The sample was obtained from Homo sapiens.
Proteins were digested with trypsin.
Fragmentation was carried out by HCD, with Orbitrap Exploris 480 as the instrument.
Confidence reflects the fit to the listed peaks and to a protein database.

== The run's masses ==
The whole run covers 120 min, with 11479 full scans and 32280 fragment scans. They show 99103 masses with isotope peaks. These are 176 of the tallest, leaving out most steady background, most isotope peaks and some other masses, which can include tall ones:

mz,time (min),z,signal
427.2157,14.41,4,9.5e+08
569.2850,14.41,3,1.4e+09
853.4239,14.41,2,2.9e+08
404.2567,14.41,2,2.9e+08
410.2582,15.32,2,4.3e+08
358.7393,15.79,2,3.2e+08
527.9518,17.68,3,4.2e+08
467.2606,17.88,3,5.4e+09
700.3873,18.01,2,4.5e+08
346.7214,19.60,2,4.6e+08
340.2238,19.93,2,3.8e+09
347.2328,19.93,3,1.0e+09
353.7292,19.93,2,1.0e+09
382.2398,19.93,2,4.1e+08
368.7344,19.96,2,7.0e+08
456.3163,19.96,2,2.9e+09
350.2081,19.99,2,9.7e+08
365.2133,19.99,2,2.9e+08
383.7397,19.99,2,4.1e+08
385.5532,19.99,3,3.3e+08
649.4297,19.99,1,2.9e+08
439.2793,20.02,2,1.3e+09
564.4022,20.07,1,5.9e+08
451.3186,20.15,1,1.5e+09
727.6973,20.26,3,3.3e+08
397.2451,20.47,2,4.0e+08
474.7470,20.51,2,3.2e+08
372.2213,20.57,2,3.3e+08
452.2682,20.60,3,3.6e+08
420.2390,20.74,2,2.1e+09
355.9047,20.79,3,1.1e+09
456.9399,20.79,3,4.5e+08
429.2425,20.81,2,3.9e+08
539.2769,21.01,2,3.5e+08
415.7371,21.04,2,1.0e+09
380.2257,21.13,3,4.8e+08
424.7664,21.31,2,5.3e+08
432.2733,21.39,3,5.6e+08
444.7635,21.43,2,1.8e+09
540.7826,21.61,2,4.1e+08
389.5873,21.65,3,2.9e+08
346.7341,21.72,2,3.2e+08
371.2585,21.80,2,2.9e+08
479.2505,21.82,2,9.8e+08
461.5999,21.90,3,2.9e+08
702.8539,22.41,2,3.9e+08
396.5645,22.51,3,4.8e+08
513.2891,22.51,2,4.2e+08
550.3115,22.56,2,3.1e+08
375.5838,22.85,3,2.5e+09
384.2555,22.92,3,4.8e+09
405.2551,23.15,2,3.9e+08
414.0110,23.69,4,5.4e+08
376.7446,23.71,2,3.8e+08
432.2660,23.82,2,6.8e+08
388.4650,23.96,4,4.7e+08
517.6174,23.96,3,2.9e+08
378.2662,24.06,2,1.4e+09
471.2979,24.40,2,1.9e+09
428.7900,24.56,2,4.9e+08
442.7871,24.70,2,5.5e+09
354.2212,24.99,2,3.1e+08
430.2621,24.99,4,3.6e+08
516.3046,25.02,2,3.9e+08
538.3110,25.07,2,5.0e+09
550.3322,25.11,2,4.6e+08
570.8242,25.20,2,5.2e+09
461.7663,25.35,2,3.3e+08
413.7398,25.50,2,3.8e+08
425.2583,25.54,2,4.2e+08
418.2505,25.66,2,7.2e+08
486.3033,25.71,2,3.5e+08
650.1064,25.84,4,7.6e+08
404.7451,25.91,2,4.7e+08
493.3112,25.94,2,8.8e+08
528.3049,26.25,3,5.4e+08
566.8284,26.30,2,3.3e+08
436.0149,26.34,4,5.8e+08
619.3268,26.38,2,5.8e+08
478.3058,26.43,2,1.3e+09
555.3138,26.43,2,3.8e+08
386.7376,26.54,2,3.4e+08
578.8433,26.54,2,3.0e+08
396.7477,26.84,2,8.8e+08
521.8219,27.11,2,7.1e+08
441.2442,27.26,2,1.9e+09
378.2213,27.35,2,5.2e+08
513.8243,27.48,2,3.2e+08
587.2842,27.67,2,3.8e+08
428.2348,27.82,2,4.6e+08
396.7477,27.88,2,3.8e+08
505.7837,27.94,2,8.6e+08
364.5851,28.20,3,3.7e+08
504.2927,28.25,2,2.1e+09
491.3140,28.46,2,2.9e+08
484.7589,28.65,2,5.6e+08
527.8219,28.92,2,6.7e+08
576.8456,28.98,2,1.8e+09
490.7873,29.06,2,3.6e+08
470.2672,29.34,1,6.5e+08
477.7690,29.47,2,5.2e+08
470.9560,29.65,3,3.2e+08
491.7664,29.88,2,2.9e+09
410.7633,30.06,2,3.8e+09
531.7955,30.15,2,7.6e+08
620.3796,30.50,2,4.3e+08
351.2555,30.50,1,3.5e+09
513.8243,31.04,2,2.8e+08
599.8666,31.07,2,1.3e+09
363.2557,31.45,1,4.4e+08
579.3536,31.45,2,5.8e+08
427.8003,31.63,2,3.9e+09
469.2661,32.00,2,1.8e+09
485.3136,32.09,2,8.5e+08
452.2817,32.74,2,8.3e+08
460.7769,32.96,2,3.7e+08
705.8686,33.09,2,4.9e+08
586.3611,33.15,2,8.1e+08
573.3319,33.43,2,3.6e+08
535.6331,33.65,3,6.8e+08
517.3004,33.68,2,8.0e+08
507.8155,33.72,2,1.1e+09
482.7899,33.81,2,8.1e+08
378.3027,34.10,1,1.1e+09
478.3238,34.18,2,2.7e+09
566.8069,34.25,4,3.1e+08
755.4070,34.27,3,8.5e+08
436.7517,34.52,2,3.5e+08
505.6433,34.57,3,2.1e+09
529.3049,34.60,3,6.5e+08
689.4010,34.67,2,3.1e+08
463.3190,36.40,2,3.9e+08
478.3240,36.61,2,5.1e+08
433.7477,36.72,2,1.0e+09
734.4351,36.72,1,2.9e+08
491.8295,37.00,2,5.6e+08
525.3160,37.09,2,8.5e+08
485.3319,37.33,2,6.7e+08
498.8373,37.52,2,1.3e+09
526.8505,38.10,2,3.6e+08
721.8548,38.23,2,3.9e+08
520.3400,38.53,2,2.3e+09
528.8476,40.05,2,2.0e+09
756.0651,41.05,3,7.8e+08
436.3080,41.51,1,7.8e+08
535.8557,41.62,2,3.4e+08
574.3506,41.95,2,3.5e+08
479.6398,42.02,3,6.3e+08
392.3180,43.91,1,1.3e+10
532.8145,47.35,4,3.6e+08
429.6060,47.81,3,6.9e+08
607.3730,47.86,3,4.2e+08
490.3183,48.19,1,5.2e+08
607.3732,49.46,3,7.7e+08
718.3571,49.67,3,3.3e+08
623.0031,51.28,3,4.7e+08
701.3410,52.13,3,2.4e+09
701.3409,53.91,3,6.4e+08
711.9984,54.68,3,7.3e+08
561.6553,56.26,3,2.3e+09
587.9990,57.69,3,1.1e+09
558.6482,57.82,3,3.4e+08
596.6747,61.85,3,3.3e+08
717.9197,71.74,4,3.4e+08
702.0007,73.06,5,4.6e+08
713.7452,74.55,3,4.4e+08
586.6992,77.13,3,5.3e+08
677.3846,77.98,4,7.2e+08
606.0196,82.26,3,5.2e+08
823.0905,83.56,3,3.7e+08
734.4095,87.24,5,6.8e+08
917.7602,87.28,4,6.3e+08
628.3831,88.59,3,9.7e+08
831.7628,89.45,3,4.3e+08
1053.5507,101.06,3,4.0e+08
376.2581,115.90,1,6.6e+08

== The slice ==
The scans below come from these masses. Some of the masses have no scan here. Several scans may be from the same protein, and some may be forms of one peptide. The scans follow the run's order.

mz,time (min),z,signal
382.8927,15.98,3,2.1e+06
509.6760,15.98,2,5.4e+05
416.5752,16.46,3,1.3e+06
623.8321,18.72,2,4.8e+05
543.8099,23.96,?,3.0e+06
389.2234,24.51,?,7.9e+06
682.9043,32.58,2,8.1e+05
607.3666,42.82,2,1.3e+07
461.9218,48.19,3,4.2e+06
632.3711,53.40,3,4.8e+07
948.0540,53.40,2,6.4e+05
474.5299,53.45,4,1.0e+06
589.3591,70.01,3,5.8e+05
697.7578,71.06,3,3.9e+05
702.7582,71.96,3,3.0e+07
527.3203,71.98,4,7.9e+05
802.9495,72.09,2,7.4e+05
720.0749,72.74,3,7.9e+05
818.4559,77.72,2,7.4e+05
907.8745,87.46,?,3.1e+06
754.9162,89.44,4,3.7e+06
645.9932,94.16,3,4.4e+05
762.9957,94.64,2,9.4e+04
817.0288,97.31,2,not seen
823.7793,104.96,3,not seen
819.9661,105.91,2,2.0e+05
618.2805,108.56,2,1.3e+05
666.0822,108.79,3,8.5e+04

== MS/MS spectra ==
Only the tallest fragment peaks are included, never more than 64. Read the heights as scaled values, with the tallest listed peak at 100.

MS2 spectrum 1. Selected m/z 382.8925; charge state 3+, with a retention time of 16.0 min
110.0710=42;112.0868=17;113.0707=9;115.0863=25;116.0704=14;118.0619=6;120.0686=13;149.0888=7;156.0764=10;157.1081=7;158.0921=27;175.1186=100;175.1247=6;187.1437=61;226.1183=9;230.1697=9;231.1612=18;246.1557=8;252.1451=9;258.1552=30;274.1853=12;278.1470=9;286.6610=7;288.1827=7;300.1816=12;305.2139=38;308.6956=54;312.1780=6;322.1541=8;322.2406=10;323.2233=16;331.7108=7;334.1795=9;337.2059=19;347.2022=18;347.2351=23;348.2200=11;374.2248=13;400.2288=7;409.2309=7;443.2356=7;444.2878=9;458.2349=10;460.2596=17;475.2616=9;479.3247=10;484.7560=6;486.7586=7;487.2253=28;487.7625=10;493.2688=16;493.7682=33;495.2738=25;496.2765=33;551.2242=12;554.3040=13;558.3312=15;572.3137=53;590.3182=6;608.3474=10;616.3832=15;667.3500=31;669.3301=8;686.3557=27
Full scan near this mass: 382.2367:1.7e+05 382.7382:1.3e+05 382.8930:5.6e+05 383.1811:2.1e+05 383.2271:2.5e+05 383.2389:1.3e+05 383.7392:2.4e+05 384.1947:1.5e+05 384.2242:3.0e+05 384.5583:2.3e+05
Peak assignments:
- 175.1186: y1
- 246.1557: y2
- 347.2022: y3
- 475.2616: y4
- 572.3137: y5
- 286.6610: y5^2
- 686.3557: y6
- 231.1612: b1^2
- 288.1827: b2^2
- 157.1081: y1-H2O
- 158.0921: y1-NH3
- 458.2349: y4-NH3
- 554.3040: y5-H2O
- 278.1470: y5-NH3^2
- 669.3301: y6-NH3
- 558.3312: b2-NH3
- 112.0868: immonium R-NH3
- 305.2139: intact tag
Best candidate: [TMTpro]-RNPQTAR [very high]
Source protein: Pyruvate kinase PKM (PKM, P14618)

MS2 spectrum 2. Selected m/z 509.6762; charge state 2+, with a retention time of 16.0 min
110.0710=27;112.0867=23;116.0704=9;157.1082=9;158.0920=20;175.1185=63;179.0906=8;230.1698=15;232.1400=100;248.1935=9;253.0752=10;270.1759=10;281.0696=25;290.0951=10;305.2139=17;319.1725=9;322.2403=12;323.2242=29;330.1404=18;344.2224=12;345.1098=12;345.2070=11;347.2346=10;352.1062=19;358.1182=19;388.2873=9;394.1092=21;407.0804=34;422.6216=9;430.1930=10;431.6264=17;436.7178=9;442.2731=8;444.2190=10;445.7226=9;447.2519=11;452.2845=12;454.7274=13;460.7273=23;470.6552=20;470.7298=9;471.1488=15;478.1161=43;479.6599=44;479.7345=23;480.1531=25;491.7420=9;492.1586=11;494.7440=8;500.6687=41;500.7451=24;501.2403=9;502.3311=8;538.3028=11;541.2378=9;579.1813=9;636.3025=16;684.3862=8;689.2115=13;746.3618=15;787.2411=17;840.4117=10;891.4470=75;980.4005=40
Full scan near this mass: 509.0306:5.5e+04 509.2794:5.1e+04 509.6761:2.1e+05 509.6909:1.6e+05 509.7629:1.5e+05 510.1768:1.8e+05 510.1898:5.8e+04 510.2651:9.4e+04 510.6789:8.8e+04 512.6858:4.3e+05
Peak assignments: none made
Best candidate: none found

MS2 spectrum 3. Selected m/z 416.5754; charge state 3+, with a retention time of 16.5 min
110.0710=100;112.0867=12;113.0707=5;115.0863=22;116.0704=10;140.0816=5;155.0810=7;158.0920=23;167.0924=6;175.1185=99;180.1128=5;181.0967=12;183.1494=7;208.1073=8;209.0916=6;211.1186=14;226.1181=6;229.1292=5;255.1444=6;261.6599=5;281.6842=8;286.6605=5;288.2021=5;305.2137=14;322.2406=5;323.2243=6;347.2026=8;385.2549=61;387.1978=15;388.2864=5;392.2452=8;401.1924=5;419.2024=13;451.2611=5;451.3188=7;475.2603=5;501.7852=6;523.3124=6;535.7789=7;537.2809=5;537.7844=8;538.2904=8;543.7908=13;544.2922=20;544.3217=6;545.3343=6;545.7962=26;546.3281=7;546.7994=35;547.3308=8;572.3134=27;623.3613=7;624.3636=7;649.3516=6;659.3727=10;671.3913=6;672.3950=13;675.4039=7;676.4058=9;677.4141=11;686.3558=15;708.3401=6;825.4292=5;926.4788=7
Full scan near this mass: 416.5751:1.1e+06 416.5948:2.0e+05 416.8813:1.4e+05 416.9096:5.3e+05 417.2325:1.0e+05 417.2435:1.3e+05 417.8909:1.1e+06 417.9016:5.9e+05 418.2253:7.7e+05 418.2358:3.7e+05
Against scan 1, this peptide measures about 101.05 Da heavier. Recurring here: that scan's y1, y3, y4, y5, y5^2 and y6. Moved by the same mass, divided by the ion's charge: scan 1's b1^2 to 281.6842 (b2^2 here).
Peak assignments:
- 175.1185: y1
- 347.2026: y3
- 475.2603: y4
- 572.3134: y5
- 286.6605: y5^2
- 686.3558: y6
- 281.6842: b2^2
- 676.4058: b3
- 451.2611: b5^2
- 501.7852: b6^2
- 158.0920: y1-NH3
- 229.1292: y2-NH3
- 825.4292: y7-NH3
- 545.3343: b2-NH3
- 659.3727: b3-NH3
- 112.0867: immonium R-NH3
- 305.2137: intact tag
Best candidate: [TMTpro]-TRNPQTAR [very high]
Source protein: Pyruvate kinase PKM (PKM, P14618)

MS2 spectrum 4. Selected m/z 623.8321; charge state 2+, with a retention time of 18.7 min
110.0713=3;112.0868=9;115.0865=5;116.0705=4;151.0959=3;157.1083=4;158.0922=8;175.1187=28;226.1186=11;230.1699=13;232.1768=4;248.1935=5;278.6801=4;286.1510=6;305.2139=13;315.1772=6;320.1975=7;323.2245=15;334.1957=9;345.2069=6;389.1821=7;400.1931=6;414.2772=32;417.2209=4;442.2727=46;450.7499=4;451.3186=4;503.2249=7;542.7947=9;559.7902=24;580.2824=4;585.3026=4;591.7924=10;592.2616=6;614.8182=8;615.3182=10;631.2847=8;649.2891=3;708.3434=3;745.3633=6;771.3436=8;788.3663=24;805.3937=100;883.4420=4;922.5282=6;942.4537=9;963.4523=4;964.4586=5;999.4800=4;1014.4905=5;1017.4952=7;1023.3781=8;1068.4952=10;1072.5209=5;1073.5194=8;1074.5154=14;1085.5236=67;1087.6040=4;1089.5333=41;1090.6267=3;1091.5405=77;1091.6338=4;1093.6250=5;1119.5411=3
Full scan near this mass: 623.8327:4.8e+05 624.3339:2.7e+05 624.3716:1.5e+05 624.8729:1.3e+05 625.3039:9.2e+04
Peak assignments:
- 175.1187: y1
- 417.2209: y3
- 580.2824: y4
- 708.3434: y5
- 805.3937: y6
- 442.2727: b1
- 157.1083: y1-H2O
- 158.0922: y1-NH3
- 286.1510: y2-NH3
- 400.1931: y3-NH3
- 788.3663: y6-NH3
- 414.2772: a1
- 615.3182: p-NH3^2
- 389.1821: int. PQY
- 503.2249: int. PQYN
- 631.2847: int. PQYNQ
- 110.0713: immonium H
- 112.0868: immonium R-NH3
- 305.2139: intact tag
Best candidate: [TMTpro]-HPQYNQR [very high]
Source protein: Cathepsin G (CTSG, P08311)

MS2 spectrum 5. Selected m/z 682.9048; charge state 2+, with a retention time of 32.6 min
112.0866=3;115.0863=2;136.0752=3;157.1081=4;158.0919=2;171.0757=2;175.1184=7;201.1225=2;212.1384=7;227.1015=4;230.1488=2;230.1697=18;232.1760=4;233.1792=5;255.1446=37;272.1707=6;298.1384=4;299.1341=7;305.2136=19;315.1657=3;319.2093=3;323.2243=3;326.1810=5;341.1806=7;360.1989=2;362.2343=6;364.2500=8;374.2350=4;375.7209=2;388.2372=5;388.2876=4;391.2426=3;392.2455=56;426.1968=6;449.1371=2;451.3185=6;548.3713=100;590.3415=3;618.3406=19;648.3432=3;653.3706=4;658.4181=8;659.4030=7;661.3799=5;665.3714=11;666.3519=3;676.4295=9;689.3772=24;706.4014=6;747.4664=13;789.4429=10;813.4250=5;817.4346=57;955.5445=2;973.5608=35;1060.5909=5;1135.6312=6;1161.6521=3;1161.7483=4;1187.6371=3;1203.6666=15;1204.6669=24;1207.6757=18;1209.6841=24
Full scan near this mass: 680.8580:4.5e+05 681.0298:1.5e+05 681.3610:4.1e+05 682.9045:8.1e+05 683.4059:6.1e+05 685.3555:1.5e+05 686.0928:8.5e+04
Peak assignments:
- 451.3185: y1
- 548.3713: y2
- 676.4295: y3
- 747.4664: y4
- 374.2350: y4^2
- 973.5608: y6
- 392.2455: b1
- 618.3406: b3
- 689.3772: b4
- 817.4346: b5
- 658.4181: y3-H2O
- 659.4030: y3-NH3
- 955.5445: y6-H2O
- 364.2500: a1
- 590.3415: a3
- 661.3799: a4
- 789.4429: a5
- 227.1015: int. PE
- 298.1384: int. PEA
- 426.1968: int. PEAQ
- 305.2136: intact tag
Best candidate: [TMTpro]-SPEAQPK[TMTpro] [high]
Source protein: Double-stranded RNA-specific adenosine deaminase (ADAR, P55265)

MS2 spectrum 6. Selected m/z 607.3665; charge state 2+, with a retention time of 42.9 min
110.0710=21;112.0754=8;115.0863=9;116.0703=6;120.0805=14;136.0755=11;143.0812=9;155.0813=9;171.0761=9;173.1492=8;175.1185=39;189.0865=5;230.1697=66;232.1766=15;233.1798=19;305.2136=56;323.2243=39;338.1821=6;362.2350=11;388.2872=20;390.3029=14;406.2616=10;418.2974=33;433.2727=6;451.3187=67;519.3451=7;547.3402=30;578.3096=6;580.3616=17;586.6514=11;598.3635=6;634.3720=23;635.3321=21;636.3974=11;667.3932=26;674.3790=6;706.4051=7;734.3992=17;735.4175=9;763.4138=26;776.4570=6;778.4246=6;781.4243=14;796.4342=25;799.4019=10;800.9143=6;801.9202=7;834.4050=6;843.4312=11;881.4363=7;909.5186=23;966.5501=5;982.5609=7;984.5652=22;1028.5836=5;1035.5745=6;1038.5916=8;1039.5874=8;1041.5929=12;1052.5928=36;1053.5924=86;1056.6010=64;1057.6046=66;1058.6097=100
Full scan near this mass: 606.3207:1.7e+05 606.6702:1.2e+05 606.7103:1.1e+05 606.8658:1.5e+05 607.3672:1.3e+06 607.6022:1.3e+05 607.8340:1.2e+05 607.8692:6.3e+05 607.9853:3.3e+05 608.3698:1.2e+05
Peak assignments: none made
Best candidate: no peptide assigned

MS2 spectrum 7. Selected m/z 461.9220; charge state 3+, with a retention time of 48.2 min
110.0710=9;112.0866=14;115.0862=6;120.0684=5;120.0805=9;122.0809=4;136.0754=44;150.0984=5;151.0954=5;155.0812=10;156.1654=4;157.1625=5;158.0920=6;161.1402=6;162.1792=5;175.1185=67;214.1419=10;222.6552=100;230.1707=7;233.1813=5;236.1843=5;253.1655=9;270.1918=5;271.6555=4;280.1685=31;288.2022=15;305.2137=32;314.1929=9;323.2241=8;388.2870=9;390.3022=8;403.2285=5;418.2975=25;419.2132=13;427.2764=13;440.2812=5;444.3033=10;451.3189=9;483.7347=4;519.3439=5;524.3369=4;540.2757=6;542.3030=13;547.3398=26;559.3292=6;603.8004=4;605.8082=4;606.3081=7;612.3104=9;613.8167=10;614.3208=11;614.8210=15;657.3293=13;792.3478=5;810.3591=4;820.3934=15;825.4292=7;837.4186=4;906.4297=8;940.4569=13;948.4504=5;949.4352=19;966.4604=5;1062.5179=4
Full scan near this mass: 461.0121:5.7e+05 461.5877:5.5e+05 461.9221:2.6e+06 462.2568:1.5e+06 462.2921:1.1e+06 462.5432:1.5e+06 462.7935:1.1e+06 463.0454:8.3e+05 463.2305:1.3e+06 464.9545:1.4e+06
Peak assignments:
- 175.1185: y1
- 444.3033: y3
- 222.6552: y3^2
- 559.3292: y4
- 280.1685: y4^2
- 837.4186: y6
- 419.2132: y6^2
- 966.4604: y7
- 483.7347: y7^2
- 418.2975: b1
- 547.3398: b2
- 825.4292: b4
- 940.4569: b5
- 158.0920: y1-NH3
- 314.1929: y2-NH3
- 427.2764: y3-NH3
- 214.1419: y3-NH3^2
- 542.3030: y4-NH3
- 271.6555: y4-NH3^2
- 657.3293: y5-NH3
- 820.3934: y6-NH3
- 948.4504: y7-H2O
- 949.4352: y7-NH3
- 390.3022: a1
- 519.3439: a2
- 270.1918: int. LR
- 112.0866: immonium R-NH3
- 136.0754: immonium Y
- 305.2137: intact tag
Best candidate: [TMTpro]-LEYDDLRR [very high]
Source protein: Desmoplakin (DSP, P15924)

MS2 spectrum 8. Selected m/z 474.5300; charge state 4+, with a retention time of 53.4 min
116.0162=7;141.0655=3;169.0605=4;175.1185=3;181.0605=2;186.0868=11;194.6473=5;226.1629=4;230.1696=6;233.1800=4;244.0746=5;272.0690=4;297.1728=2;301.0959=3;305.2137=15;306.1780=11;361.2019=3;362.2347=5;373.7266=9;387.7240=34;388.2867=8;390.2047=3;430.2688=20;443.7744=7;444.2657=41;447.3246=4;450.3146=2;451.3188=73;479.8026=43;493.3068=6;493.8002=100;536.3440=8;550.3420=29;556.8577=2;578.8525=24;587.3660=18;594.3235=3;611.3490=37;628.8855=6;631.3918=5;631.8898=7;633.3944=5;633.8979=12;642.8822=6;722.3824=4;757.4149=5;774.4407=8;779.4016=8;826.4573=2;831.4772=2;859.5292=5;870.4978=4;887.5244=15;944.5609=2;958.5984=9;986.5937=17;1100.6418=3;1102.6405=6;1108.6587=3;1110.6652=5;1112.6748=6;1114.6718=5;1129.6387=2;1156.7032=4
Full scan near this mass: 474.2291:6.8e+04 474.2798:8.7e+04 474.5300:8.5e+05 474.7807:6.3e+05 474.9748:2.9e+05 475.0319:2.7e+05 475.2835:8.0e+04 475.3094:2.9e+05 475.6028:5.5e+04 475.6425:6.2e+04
Peak assignments:
- 451.3188: y1
- 226.1629: y1^2
- 611.3490: y2
- 306.1780: y2^2
- 774.4407: b4
- 387.7240: b4^2
- 887.5244: b5
- 444.2657: b5^2
- 986.5937: b6
- 493.8002: b6^2
- 550.3420: b7^2
- 1156.7032: b8
- 578.8525: b8^2
- 642.8822: b9^2
- 594.3235: y2-NH3
- 722.3824: y3-NH3
- 779.4016: y4-NH3
- 390.2047: y4-NH3^2
- 757.4149: b4-NH3
- 870.4978: b5-NH3
- 859.5292: a5
- 958.5984: a6
- 186.0868: int. GQ
- 305.2137: intact tag
Best candidate: [TMTpro]-RPSEIVIGQC[Carbamidomethyl]K[TMTpro] [very high]
Source protein: Histidine-rich glycoprotein (HRG, P04196)

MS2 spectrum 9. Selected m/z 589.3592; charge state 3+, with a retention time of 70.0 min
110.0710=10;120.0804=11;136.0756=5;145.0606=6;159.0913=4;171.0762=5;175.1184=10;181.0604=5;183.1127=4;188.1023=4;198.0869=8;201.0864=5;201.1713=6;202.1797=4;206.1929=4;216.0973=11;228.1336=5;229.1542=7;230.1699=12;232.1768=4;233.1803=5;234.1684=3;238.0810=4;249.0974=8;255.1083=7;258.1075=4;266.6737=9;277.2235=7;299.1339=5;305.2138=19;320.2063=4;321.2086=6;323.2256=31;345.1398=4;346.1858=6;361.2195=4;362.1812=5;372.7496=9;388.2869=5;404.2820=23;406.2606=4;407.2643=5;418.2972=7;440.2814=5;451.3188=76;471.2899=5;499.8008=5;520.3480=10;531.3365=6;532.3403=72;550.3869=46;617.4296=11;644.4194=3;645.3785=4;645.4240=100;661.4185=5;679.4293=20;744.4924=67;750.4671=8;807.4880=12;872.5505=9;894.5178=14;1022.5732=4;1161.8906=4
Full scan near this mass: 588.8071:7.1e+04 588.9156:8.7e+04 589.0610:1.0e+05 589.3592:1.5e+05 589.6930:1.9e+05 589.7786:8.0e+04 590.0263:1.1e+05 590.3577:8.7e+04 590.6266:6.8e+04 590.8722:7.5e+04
Peak assignments:
- 451.3188: y1
- 550.3869: y2
- 679.4293: y3
- 750.4671: y4
- 807.4880: y5
- 894.5178: y6
- 1022.5732: y7
- 404.2820: b1
- 532.3403: b2
- 645.4240: b3
- 744.4924: b4
- 872.5505: b5
- 661.4185: y3-H2O
- 617.4296: a3
- 145.0606: int. SG
- 188.1023: int. QS-CO
- 198.0869: int. QS-H2O
- 201.0864: int. AE
- 216.0973: int. QS
- 228.1336: int. VQ
- 258.1075: int. GAE
- 345.1398: int. SGAE
- 305.2138: intact tag
Best candidate: [TMTpro]-VQLVQSGAEVK[TMTpro] [very high]
Source protein: Immunoglobulin heavy variable 5-10-1 (IGHV5-10-1, A0A0J9YXX1) (or a close relative)

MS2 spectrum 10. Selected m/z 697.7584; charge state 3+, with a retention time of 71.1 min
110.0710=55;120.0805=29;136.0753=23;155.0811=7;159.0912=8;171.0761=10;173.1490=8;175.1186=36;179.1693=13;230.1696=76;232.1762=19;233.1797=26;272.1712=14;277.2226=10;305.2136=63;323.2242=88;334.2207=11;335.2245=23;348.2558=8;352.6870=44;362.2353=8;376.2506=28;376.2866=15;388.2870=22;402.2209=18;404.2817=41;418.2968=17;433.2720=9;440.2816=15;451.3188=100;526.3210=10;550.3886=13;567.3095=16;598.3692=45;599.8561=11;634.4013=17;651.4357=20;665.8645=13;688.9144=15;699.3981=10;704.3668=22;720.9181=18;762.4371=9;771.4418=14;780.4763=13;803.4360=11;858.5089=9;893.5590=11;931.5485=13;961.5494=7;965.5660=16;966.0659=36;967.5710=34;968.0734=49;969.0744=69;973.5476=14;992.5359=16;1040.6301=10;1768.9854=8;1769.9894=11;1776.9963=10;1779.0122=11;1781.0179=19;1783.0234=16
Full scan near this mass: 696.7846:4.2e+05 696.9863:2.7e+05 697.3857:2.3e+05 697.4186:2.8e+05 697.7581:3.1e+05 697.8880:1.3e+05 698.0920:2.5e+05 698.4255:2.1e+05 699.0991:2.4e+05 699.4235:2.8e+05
Peak assignments:
- 451.3188: y1
- 550.3886: y2
- 651.4357: y3
- 780.4763: y4
- 893.5590: y5
- 1040.6301: y6
- 858.5089: y10^2
- 376.2506: b1
- 433.2720: b2
- 526.3210: b5^2
- 599.8561: b6^2
- 720.9181: b8^2
- 771.4418: b9^2
- 634.4013: y3-NH3
- 762.4371: b9-H2O^2
- 348.2558: a1
- 120.0805: immonium F
- 305.2136: intact tag
Best candidate: [TMTpro]-AGGK[TMTpro]EFLETVK[TMTpro] [very high]
Source protein: Core histone macro-H2A.2 (MACROH2A2, Q9P0M6)

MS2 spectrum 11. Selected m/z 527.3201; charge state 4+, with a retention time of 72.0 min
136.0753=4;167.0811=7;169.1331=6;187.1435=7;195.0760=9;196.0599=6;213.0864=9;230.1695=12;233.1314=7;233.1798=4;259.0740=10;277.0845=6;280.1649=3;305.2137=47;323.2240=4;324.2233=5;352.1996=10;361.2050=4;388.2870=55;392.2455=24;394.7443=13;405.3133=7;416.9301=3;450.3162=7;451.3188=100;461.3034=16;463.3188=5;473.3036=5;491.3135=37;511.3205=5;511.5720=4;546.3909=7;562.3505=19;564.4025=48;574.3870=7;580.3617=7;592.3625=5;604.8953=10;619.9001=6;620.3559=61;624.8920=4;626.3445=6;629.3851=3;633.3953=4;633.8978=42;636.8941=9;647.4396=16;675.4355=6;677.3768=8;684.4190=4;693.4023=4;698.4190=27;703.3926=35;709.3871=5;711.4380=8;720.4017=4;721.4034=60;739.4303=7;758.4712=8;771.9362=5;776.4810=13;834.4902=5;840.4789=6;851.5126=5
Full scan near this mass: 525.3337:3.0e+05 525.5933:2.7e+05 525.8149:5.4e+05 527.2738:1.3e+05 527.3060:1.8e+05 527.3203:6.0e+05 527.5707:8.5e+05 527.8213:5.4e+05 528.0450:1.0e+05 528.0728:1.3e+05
Peak assignments:
- 451.3188: y1
- 564.4025: y2
- 711.4380: y3
- 840.4789: y4
- 636.8941: y5^2
- 392.2455: b1
- 491.3135: b2
- 620.3559: b3
- 721.4034: b4
- 834.4902: b5
- 633.8978: b6^2
- 698.4190: b7^2
- 771.9362: b8^2
- 546.3909: y2-H2O
- 647.4396: y3-CH4SO
- 776.4810: y4-CH4SO
- 604.8953: y5-CH4SO^2
- 473.3036: b2-H2O
- 703.3926: b4-H2O
- 624.8920: b6-H2O^2
- 463.3188: a2
- 592.3625: a3
- 511.3205: p-CH4SO^4
- 259.0740: int. EM[Oxidation]-H2O
- 277.0845: int. EM[Oxidation]
- 562.3505: int. K[TMTpro]E
- 675.4355: int. LK[TMTpro]E
- 709.3871: int. K[TMTpro]EM[Oxidation]
- 305.2137: intact tag
- 511.5720: p-CH4SO^4 13C
Best candidate: [TMTpro]-SVETLK[TMTpro]EM[Oxidation]IK[TMTpro] [very high]
Source protein: Pyruvate kinase PKM (PKM, P14618)

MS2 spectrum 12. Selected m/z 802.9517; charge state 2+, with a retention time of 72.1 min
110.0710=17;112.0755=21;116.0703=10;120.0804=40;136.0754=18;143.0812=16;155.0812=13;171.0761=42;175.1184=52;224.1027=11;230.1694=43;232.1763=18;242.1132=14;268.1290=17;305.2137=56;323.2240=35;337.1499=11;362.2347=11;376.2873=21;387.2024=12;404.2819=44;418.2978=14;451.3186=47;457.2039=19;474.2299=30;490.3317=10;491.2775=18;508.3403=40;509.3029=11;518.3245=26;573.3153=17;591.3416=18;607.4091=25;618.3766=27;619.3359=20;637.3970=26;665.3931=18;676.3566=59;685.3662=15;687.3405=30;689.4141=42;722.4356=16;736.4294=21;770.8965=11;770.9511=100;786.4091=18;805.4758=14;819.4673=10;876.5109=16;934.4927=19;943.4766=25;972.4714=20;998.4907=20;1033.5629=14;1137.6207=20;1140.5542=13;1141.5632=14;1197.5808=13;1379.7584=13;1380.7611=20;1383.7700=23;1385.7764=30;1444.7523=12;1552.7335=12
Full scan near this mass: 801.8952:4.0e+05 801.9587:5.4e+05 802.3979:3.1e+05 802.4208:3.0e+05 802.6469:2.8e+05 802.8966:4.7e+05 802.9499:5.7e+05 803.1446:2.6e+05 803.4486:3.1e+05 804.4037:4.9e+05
Peak assignments:
- 451.3186: y1
- 508.3403: y2
- 607.4091: y3
- 722.4356: y4
- 404.2819: b1
- 518.3245: b2
- 665.3931: b3
- 736.4294: b4
- 998.4907: b6
- 805.4758: y5-CH4SO
- 876.5109: y6-CH4SO
- 1137.6207: y8-CH4SO
- 819.4673: b5-CH4SO
- 934.4927: b6-CH4SO
- 1033.5629: b7-CH4SO
- 376.2873: a1
- 490.3317: a2
- 637.3970: a3
- 770.9511: p-CH4SO^2
- 120.0804: immonium F
- 305.2137: intact tag
Best candidate: [TMTpro]-VNFAM[Oxidation]N[Deamidated]VGK[TMTpro] [very high]
Source protein: Pyruvate kinase PKM (PKM, P14618)

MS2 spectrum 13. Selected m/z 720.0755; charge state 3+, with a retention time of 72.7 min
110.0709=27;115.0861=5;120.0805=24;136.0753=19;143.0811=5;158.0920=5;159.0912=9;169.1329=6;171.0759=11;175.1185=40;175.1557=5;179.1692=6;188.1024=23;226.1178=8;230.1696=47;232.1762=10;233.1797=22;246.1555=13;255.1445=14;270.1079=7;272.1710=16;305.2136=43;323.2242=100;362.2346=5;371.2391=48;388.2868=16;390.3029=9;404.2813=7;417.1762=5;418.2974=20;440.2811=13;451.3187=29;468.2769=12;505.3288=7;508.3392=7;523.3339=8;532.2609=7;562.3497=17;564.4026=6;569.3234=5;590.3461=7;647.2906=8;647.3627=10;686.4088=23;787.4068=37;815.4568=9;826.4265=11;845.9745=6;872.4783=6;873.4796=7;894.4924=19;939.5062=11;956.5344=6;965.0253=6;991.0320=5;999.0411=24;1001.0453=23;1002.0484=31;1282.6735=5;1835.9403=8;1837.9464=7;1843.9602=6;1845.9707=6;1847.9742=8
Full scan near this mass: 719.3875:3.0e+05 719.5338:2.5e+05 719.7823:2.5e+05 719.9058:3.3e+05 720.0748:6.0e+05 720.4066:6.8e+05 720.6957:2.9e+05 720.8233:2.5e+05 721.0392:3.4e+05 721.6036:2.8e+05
Peak assignments:
- 175.1185: y1
- 272.1710: y2
- 371.2391: y3
- 787.4068: y7
- 845.9745: y12^2
- 468.2769: b1
- 569.3234: b2
- 826.4265: b4
- 939.5062: b5
- 686.4088: b6^2
- 894.4924: b10^2
- 158.0920: y1-NH3
- 255.1445: y2-NH3
- 440.2811: a1
- 417.1762: int. PFGD
- 120.0805: immonium F
- 136.0753: immonium Y
- 305.2136: intact tag
Best candidate: [TMTpro]-YTEQLK[TMTpro]PFGDVPR [very high]
Source protein: Glypican-4 (GPC4, O75487)

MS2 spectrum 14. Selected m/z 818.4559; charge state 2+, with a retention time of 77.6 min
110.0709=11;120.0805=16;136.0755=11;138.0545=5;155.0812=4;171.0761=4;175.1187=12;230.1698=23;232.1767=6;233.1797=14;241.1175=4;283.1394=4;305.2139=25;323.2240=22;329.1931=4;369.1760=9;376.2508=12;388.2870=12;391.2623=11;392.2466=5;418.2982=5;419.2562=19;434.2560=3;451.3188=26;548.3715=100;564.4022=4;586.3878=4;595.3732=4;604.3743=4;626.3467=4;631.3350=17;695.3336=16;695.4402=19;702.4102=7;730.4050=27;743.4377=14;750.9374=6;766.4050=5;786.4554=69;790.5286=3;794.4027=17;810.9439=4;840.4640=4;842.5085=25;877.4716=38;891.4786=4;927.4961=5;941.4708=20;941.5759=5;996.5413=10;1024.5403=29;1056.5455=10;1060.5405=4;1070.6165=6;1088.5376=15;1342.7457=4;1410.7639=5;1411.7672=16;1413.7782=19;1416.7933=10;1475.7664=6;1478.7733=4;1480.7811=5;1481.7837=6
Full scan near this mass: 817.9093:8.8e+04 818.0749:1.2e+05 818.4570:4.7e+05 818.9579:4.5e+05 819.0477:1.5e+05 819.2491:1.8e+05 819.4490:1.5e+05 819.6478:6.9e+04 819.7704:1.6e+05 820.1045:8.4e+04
Peak assignments:
- 451.3188: y1
- 548.3715: y2
- 695.4402: y3
- 842.5085: y4
- 941.5759: y5
- 1070.6165: y6
- 419.2562: b1
- 695.3336: b3
- 794.4027: b4
- 941.4708: b5
- 1088.5376: b6
- 631.3350: b3-CH4SO
- 730.4050: b4-CH4SO
- 877.4716: b5-CH4SO
- 1024.5403: b6-CH4SO
- 391.2623: a1
- 766.4050: a4
- 1060.5405: a6
- 786.4554: p-CH4SO^2
- 120.0805: immonium F
- 305.2139: intact tag
Best candidate: [TMTpro]-NM[Oxidation]EVFFPK[TMTpro] [very high]
Source protein: Protein Z-dependent protease inhibitor (SERPINA10, Q9UK55)

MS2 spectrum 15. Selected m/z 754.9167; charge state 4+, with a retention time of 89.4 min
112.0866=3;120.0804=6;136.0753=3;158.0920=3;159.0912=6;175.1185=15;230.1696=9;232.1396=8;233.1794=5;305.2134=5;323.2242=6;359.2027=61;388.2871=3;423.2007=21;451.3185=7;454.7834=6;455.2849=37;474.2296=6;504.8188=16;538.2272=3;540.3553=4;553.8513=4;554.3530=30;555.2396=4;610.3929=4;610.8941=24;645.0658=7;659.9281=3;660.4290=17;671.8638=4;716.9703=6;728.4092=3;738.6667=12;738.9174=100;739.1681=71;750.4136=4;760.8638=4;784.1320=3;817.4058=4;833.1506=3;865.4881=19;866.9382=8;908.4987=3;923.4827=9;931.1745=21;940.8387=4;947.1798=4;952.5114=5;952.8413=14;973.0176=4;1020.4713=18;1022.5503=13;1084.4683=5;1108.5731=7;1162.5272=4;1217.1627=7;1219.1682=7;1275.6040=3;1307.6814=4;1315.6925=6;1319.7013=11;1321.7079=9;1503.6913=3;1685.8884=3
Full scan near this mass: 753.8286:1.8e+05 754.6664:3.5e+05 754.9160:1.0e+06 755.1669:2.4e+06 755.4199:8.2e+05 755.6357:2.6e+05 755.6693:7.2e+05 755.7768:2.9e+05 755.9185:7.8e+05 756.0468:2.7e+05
Peak assignments:
- 175.1185: y1
- 423.2007: y3
- 538.2272: y4
- 1084.4683: y10
- 455.2849: b3^2
- 504.8188: b4^2
- 554.3530: b5^2
- 610.8941: b6^2
- 660.4290: b7^2
- 716.9703: b8^2
- 645.0658: b12^3
- 865.4881: b19^3
- 158.0920: y1-NH3
- 359.2027: y3-CH4SO
- 474.2296: y4-CH4SO
- 1020.4713: y10-CH4SO
- 738.9174: p-CH4SO^4
- 750.4136: p-H2O^4
- 112.0866: immonium R-NH3
- 120.0804: immonium F
- 159.0912: immonium W
- 305.2134: intact tag
- 739.1681: p-CH4SO^4 13C
Best candidate: [TMTpro]-K[TMTpro]GDVVIVLTGWRPGSGFTN[Deamidated]TM[Oxidation]R [high]
Source protein: Pyruvate kinase PKM (PKM, P14618)

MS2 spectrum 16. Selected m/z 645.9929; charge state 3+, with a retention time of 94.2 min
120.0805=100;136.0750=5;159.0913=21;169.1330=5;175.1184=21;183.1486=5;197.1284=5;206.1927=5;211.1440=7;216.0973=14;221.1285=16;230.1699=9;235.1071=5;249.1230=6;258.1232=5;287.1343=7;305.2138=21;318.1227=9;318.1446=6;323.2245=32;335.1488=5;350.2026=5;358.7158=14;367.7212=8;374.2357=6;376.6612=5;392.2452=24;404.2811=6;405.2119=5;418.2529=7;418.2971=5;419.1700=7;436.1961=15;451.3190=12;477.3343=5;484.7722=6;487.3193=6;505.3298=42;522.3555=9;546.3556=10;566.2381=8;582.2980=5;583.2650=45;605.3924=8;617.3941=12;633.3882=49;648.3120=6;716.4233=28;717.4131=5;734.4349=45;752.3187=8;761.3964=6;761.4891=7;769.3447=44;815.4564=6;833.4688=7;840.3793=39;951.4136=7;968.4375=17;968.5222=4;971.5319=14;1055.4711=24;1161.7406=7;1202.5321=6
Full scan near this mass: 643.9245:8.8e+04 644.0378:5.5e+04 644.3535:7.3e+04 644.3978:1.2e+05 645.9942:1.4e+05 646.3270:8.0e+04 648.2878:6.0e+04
Peak assignments:
- 175.1184: y1
- 335.1488: y2
- 436.1961: y3
- 583.2650: y4
- 769.3447: y5
- 840.3793: y6
- 968.4375: y7
- 1055.4711: y8
- 1202.5321: y9
- 392.2452: b1
- 505.3298: b2
- 633.3882: b3
- 734.4349: b4
- 318.1227: y2-NH3
- 419.1700: y3-NH3
- 566.2381: y4-NH3
- 752.3187: y5-NH3
- 376.6612: y5-NH3^2
- 951.4136: y7-NH3
- 487.3193: b2-H2O
- 716.4233: b4-H2O
- 717.4131: b4-NH3
- 477.3343: a2
- 605.3924: a3
- 216.0973: int. SQ
- 221.1285: int. TF-CO
- 235.1071: int. FS
- 249.1230: int. TF
- 258.1232: int. AW
- 287.1343: int. SQA
- 120.0805: immonium F
- 159.0913: immonium W
- 305.2138: intact tag
Best candidate: [TMTpro]-SLQTFSQAWFTC[Carbamidomethyl]R [very high]
Source protein: Bone marrow proteoglycan (PRG2, P13727)

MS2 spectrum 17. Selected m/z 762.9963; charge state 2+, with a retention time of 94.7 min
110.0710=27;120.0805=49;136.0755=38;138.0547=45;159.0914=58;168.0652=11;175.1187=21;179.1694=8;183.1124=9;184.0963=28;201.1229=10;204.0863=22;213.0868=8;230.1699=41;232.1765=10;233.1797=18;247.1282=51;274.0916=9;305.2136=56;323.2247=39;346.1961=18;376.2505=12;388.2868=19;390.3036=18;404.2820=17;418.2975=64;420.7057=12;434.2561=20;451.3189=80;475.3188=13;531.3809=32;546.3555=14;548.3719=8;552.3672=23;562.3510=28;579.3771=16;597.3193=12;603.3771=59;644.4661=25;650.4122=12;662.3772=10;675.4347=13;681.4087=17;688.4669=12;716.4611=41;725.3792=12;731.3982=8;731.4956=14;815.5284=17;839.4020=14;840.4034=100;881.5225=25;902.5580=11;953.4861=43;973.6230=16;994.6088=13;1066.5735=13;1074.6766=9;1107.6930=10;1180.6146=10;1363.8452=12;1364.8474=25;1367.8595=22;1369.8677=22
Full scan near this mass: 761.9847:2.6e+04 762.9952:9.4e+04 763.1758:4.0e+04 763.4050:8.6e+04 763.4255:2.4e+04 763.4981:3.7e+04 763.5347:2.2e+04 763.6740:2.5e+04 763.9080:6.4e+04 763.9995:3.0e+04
Peak assignments:
- 451.3189: y1
- 552.3672: y2
- 681.4087: y3
- 881.5225: y5
- 994.6088: y6
- 1107.6930: y7
- 418.2975: b1
- 531.3809: b2
- 644.4661: b3
- 731.4956: b4
- 973.6230: b6
- 1074.6766: b7
- 390.3036: a1
- 305.2136: intact tag
Best candidate: [TMTpro]-LLLSLETK[TMTpro] [very high]
Source protein: Dysferlin (DYSF, O75923)

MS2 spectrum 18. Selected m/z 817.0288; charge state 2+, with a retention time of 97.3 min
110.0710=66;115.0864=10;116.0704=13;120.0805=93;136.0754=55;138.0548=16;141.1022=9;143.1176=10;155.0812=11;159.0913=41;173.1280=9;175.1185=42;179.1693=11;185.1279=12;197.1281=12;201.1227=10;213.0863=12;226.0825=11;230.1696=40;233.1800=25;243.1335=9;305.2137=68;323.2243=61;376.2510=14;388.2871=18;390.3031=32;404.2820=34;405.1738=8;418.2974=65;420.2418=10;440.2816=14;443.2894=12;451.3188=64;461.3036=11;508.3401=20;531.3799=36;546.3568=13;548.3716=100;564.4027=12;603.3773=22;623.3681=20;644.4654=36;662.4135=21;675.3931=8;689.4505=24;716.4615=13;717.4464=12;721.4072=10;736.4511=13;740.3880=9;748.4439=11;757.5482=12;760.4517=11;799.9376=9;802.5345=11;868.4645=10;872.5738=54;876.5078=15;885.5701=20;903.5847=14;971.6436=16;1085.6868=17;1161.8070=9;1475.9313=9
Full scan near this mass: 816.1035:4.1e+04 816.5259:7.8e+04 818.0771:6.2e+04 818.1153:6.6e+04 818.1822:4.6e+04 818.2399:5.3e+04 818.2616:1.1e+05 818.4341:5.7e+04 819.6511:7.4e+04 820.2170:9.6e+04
Peak assignments:
- 451.3188: y1
- 548.3716: y2
- 662.4135: y3
- 876.5078: y5
- 418.2974: b1
- 531.3799: b2
- 644.4654: b3
- 757.5482: b4
- 872.5738: b5
- 971.6436: b6
- 1085.6868: b7
- 390.3031: a1
- 305.2137: intact tag
Best candidate: [TMTpro]-LILLDVNPK[TMTpro] [very high]
Source protein: Protein-glutamine gamma-glutamyltransferase 2 (TGM2, P21980)

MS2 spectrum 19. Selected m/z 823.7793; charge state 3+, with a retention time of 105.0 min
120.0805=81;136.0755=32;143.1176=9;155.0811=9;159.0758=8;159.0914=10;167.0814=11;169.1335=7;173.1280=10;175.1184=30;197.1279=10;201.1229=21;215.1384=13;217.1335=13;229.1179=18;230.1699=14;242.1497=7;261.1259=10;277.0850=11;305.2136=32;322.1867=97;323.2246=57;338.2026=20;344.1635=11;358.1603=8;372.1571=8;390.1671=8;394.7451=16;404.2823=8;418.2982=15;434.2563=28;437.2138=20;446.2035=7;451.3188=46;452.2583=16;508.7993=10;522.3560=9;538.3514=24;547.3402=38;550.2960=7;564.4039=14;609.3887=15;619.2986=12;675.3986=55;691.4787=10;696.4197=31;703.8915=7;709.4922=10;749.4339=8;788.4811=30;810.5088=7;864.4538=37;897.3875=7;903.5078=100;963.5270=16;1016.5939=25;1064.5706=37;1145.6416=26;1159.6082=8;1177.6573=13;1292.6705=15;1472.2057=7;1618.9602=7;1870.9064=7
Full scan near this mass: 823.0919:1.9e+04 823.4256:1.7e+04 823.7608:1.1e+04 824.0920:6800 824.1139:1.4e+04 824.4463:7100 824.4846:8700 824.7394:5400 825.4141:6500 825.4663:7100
Peak assignments:
- 175.1184: y1
- 322.1867: y2
- 437.2138: y3
- 550.2960: y4
- 864.4538: y7
- 963.5270: y8
- 1064.5706: y9
- 1177.6573: y10
- 434.2563: b1
- 547.3402: b2
- 675.3986: b3
- 788.4811: b4
- 903.5078: b5
- 1016.5939: b6
- 1145.6416: b7
- 1292.6705: b8
- 173.1280: int. TV-CO
- 197.1279: int. IT-H2O
- 201.1229: int. TV
- 215.1384: int. IT
- 229.1179: int. LD
- 242.1497: int. IQ
- 261.1259: int. M[Oxidation]I
- 277.0850: int. EM[Oxidation]
- 358.1603: int. DLE
- 372.1571: int. LEM[Oxidation]-H2O
- 390.1671: int. LEM[Oxidation]
- 120.0805: immonium F
- 305.2136: intact tag
Best candidate: [TMTpro]-EIQLDLEM[Oxidation]ITVNTVIN[Deamidated]FR [very high]
Source protein: Fibulin-5 (FBLN5, Q9UBX5)

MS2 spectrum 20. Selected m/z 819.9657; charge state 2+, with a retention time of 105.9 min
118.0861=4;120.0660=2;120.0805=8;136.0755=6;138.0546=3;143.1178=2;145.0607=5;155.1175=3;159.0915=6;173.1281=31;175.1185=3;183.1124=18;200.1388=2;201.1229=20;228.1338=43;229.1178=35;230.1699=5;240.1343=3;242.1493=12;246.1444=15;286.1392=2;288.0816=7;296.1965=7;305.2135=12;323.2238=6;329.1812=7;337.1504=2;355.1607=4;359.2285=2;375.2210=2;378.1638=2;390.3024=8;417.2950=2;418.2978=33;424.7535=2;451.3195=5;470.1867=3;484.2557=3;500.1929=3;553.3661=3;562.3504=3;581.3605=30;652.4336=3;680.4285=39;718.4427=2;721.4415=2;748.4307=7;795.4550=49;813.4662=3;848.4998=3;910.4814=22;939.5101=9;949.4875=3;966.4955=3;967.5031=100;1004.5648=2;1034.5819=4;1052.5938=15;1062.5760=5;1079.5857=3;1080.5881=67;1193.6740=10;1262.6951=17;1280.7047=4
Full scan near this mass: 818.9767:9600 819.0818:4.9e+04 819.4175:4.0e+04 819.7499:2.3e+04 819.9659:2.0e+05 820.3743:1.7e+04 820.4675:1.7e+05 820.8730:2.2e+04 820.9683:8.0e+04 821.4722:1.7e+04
Peak assignments:
- 118.0861: y1
- 246.1444: y2
- 359.2285: y3
- 418.2978: b1
- 581.3605: b2
- 680.4285: b3
- 795.4550: b4
- 910.4814: b5
- 967.5031: b6
- 1080.5881: b7
- 1193.6740: b8
- 1280.7047: b9
- 228.1338: y2-H2O
- 229.1178: y2-NH3
- 949.4875: b6-H2O
- 1062.5760: b7-H2O
- 1262.6951: b9-H2O
- 390.3024: a1
- 553.3661: a2
- 652.4336: a3
- 939.5101: a6
- 1052.5938: a7
- 173.1281: int. IS-CO
- 183.1124: int. IS-H2O
- 201.1229: int. IS
- 242.1493: int. LQ
- 286.1392: int. DGL
- 288.0816: int. DDG
- 329.1812: int. SLQ
- 378.1638: int. YVD
- 136.0755: immonium Y
- 305.2135: intact tag
Best candidate: [TMTpro]-IYVDDGLISLQV [very high]
Source protein: Pyruvate kinase PKM (PKM, P14618)

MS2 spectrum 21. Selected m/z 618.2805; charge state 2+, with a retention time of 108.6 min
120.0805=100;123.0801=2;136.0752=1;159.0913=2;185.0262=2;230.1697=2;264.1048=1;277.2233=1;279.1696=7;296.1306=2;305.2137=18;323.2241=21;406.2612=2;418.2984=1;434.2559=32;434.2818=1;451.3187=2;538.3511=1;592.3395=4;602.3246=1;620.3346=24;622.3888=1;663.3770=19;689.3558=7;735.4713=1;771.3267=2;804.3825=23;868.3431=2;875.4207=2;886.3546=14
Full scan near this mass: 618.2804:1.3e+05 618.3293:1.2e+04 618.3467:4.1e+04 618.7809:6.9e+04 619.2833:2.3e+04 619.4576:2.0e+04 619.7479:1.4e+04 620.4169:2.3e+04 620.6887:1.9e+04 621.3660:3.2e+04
Peak assignments:
- 279.1696: y2
- 434.2559: b1
- 620.3346: b2
- 771.3267: b3
- 886.3546: b4
- 602.3246: b2-H2O
- 868.3431: b4-H2O
- 406.2612: a1
- 592.3395: a2
- 120.0805: immonium F
- 159.0913: immonium W
- 305.2137: intact tag
Best candidate: [TMTpro]-EWC[Trioxidation]DAFL [high]
Source protein: Barrier-to-autointegration factor (BANF1, O75531)

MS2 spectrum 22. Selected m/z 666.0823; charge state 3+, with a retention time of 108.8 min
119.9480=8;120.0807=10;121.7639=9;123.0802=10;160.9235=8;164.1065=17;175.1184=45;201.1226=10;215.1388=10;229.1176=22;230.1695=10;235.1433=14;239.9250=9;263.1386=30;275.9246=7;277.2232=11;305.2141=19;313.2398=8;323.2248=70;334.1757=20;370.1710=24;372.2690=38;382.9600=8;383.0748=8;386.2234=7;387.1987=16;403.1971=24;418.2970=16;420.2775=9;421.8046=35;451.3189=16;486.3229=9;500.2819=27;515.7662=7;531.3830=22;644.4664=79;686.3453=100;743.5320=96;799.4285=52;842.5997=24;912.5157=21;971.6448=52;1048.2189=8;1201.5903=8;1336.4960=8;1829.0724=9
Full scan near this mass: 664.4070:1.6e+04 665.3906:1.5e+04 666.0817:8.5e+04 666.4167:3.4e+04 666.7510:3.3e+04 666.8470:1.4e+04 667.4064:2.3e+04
Peak assignments:
- 175.1184: y1
- 387.1987: y3
- 500.2819: y4
- 686.3453: y6
- 799.4285: y7
- 912.5157: y8
- 418.2970: b1
- 531.3830: b2
- 644.4664: b3
- 743.5320: b4
- 842.5997: b5
- 971.6448: b6
- 370.1710: y3-NH3
- 201.1226: int. VE-CO
- 229.1176: int. VE
- 305.2141: intact tag
Best candidate: [TMTpro]-LLIVVELLLGEIPDR [very high]
Source protein: 26S proteasome non-ATPase regulatory subunit 3 (PSMD3, O43242)

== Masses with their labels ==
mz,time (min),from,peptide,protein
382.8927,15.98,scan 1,[TMTpro]-RNPQTAR,PKM
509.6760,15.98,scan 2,unlabelled,-
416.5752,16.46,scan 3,[TMTpro]-TRNPQTAR,PKM
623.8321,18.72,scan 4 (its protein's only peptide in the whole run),[TMTpro]-HPQYNQR,CTSG (rests on one peptide)
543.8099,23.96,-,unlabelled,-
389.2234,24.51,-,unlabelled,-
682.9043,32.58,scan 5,[TMTpro]-SPEAQPK[TMTpro],ADAR
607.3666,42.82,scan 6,unlabelled,-
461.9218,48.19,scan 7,[TMTpro]-LEYDDLRR,DSP
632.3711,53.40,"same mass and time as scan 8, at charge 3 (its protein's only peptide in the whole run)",[TMTpro]-RPSEIVIGQC[Carbamidomethyl]K[TMTpro],HRG (rests on one peptide)
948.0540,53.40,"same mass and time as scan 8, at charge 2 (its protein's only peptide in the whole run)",[TMTpro]-RPSEIVIGQC[Carbamidomethyl]K[TMTpro],HRG (rests on one peptide)
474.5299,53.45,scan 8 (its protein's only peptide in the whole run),[TMTpro]-RPSEIVIGQC[Carbamidomethyl]K[TMTpro],HRG (rests on one peptide)
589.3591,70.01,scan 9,[TMTpro]-VQLVQSGAEVK[TMTpro],IGHV5-10-1 (or a close relative)
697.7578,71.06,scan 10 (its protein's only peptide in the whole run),[TMTpro]-AGGK[TMTpro]EFLETVK[TMTpro],MACROH2A2 (rests on one peptide)
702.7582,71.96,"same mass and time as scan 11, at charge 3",[TMTpro]-SVETLK[TMTpro]EM[Oxidation]IK[TMTpro],PKM
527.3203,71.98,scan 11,[TMTpro]-SVETLK[TMTpro]EM[Oxidation]IK[TMTpro],PKM
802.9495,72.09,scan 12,[TMTpro]-VNFAM[Oxidation]N[Deamidated]VGK[TMTpro],PKM
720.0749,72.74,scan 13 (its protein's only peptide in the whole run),[TMTpro]-YTEQLK[TMTpro]PFGDVPR,GPC4 (rests on one peptide)
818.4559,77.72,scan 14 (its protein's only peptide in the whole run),[TMTpro]-NM[Oxidation]EVFFPK[TMTpro],SERPINA10 (rests on one peptide)
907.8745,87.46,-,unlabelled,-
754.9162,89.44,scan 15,[TMTpro]-K[TMTpro]GDVVIVLTGWRPGSGFTN[Deamidated]TM[Oxidation]R,PKM
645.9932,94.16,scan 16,[TMTpro]-SLQTFSQAWFTC[Carbamidomethyl]R,PRG2
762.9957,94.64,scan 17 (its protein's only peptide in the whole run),[TMTpro]-LLLSLETK[TMTpro],DYSF (rests on one peptide)
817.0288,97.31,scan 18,[TMTpro]-LILLDVNPK[TMTpro],TGM2
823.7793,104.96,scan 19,[TMTpro]-EIQLDLEM[Oxidation]ITVNTVIN[Deamidated]FR,FBLN5
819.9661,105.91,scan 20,[TMTpro]-IYVDDGLISLQV,PKM
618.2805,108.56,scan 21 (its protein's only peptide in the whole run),[TMTpro]-EWC[Trioxidation]DAFL,BANF1 (rests on one peptide)
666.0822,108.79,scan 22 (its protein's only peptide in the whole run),[TMTpro]-LLIVVELLLGEIPDR,PSMD3 (rests on one peptide)

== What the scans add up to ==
- Scans 1, 3, 11, 12, 15 and 20: 6 peptides of Pyruvate kinase PKM (PKM, P14618). These scans cover residues 57-66, 174-185, 454-461, 490-498 and 505-526 of its 531 residues.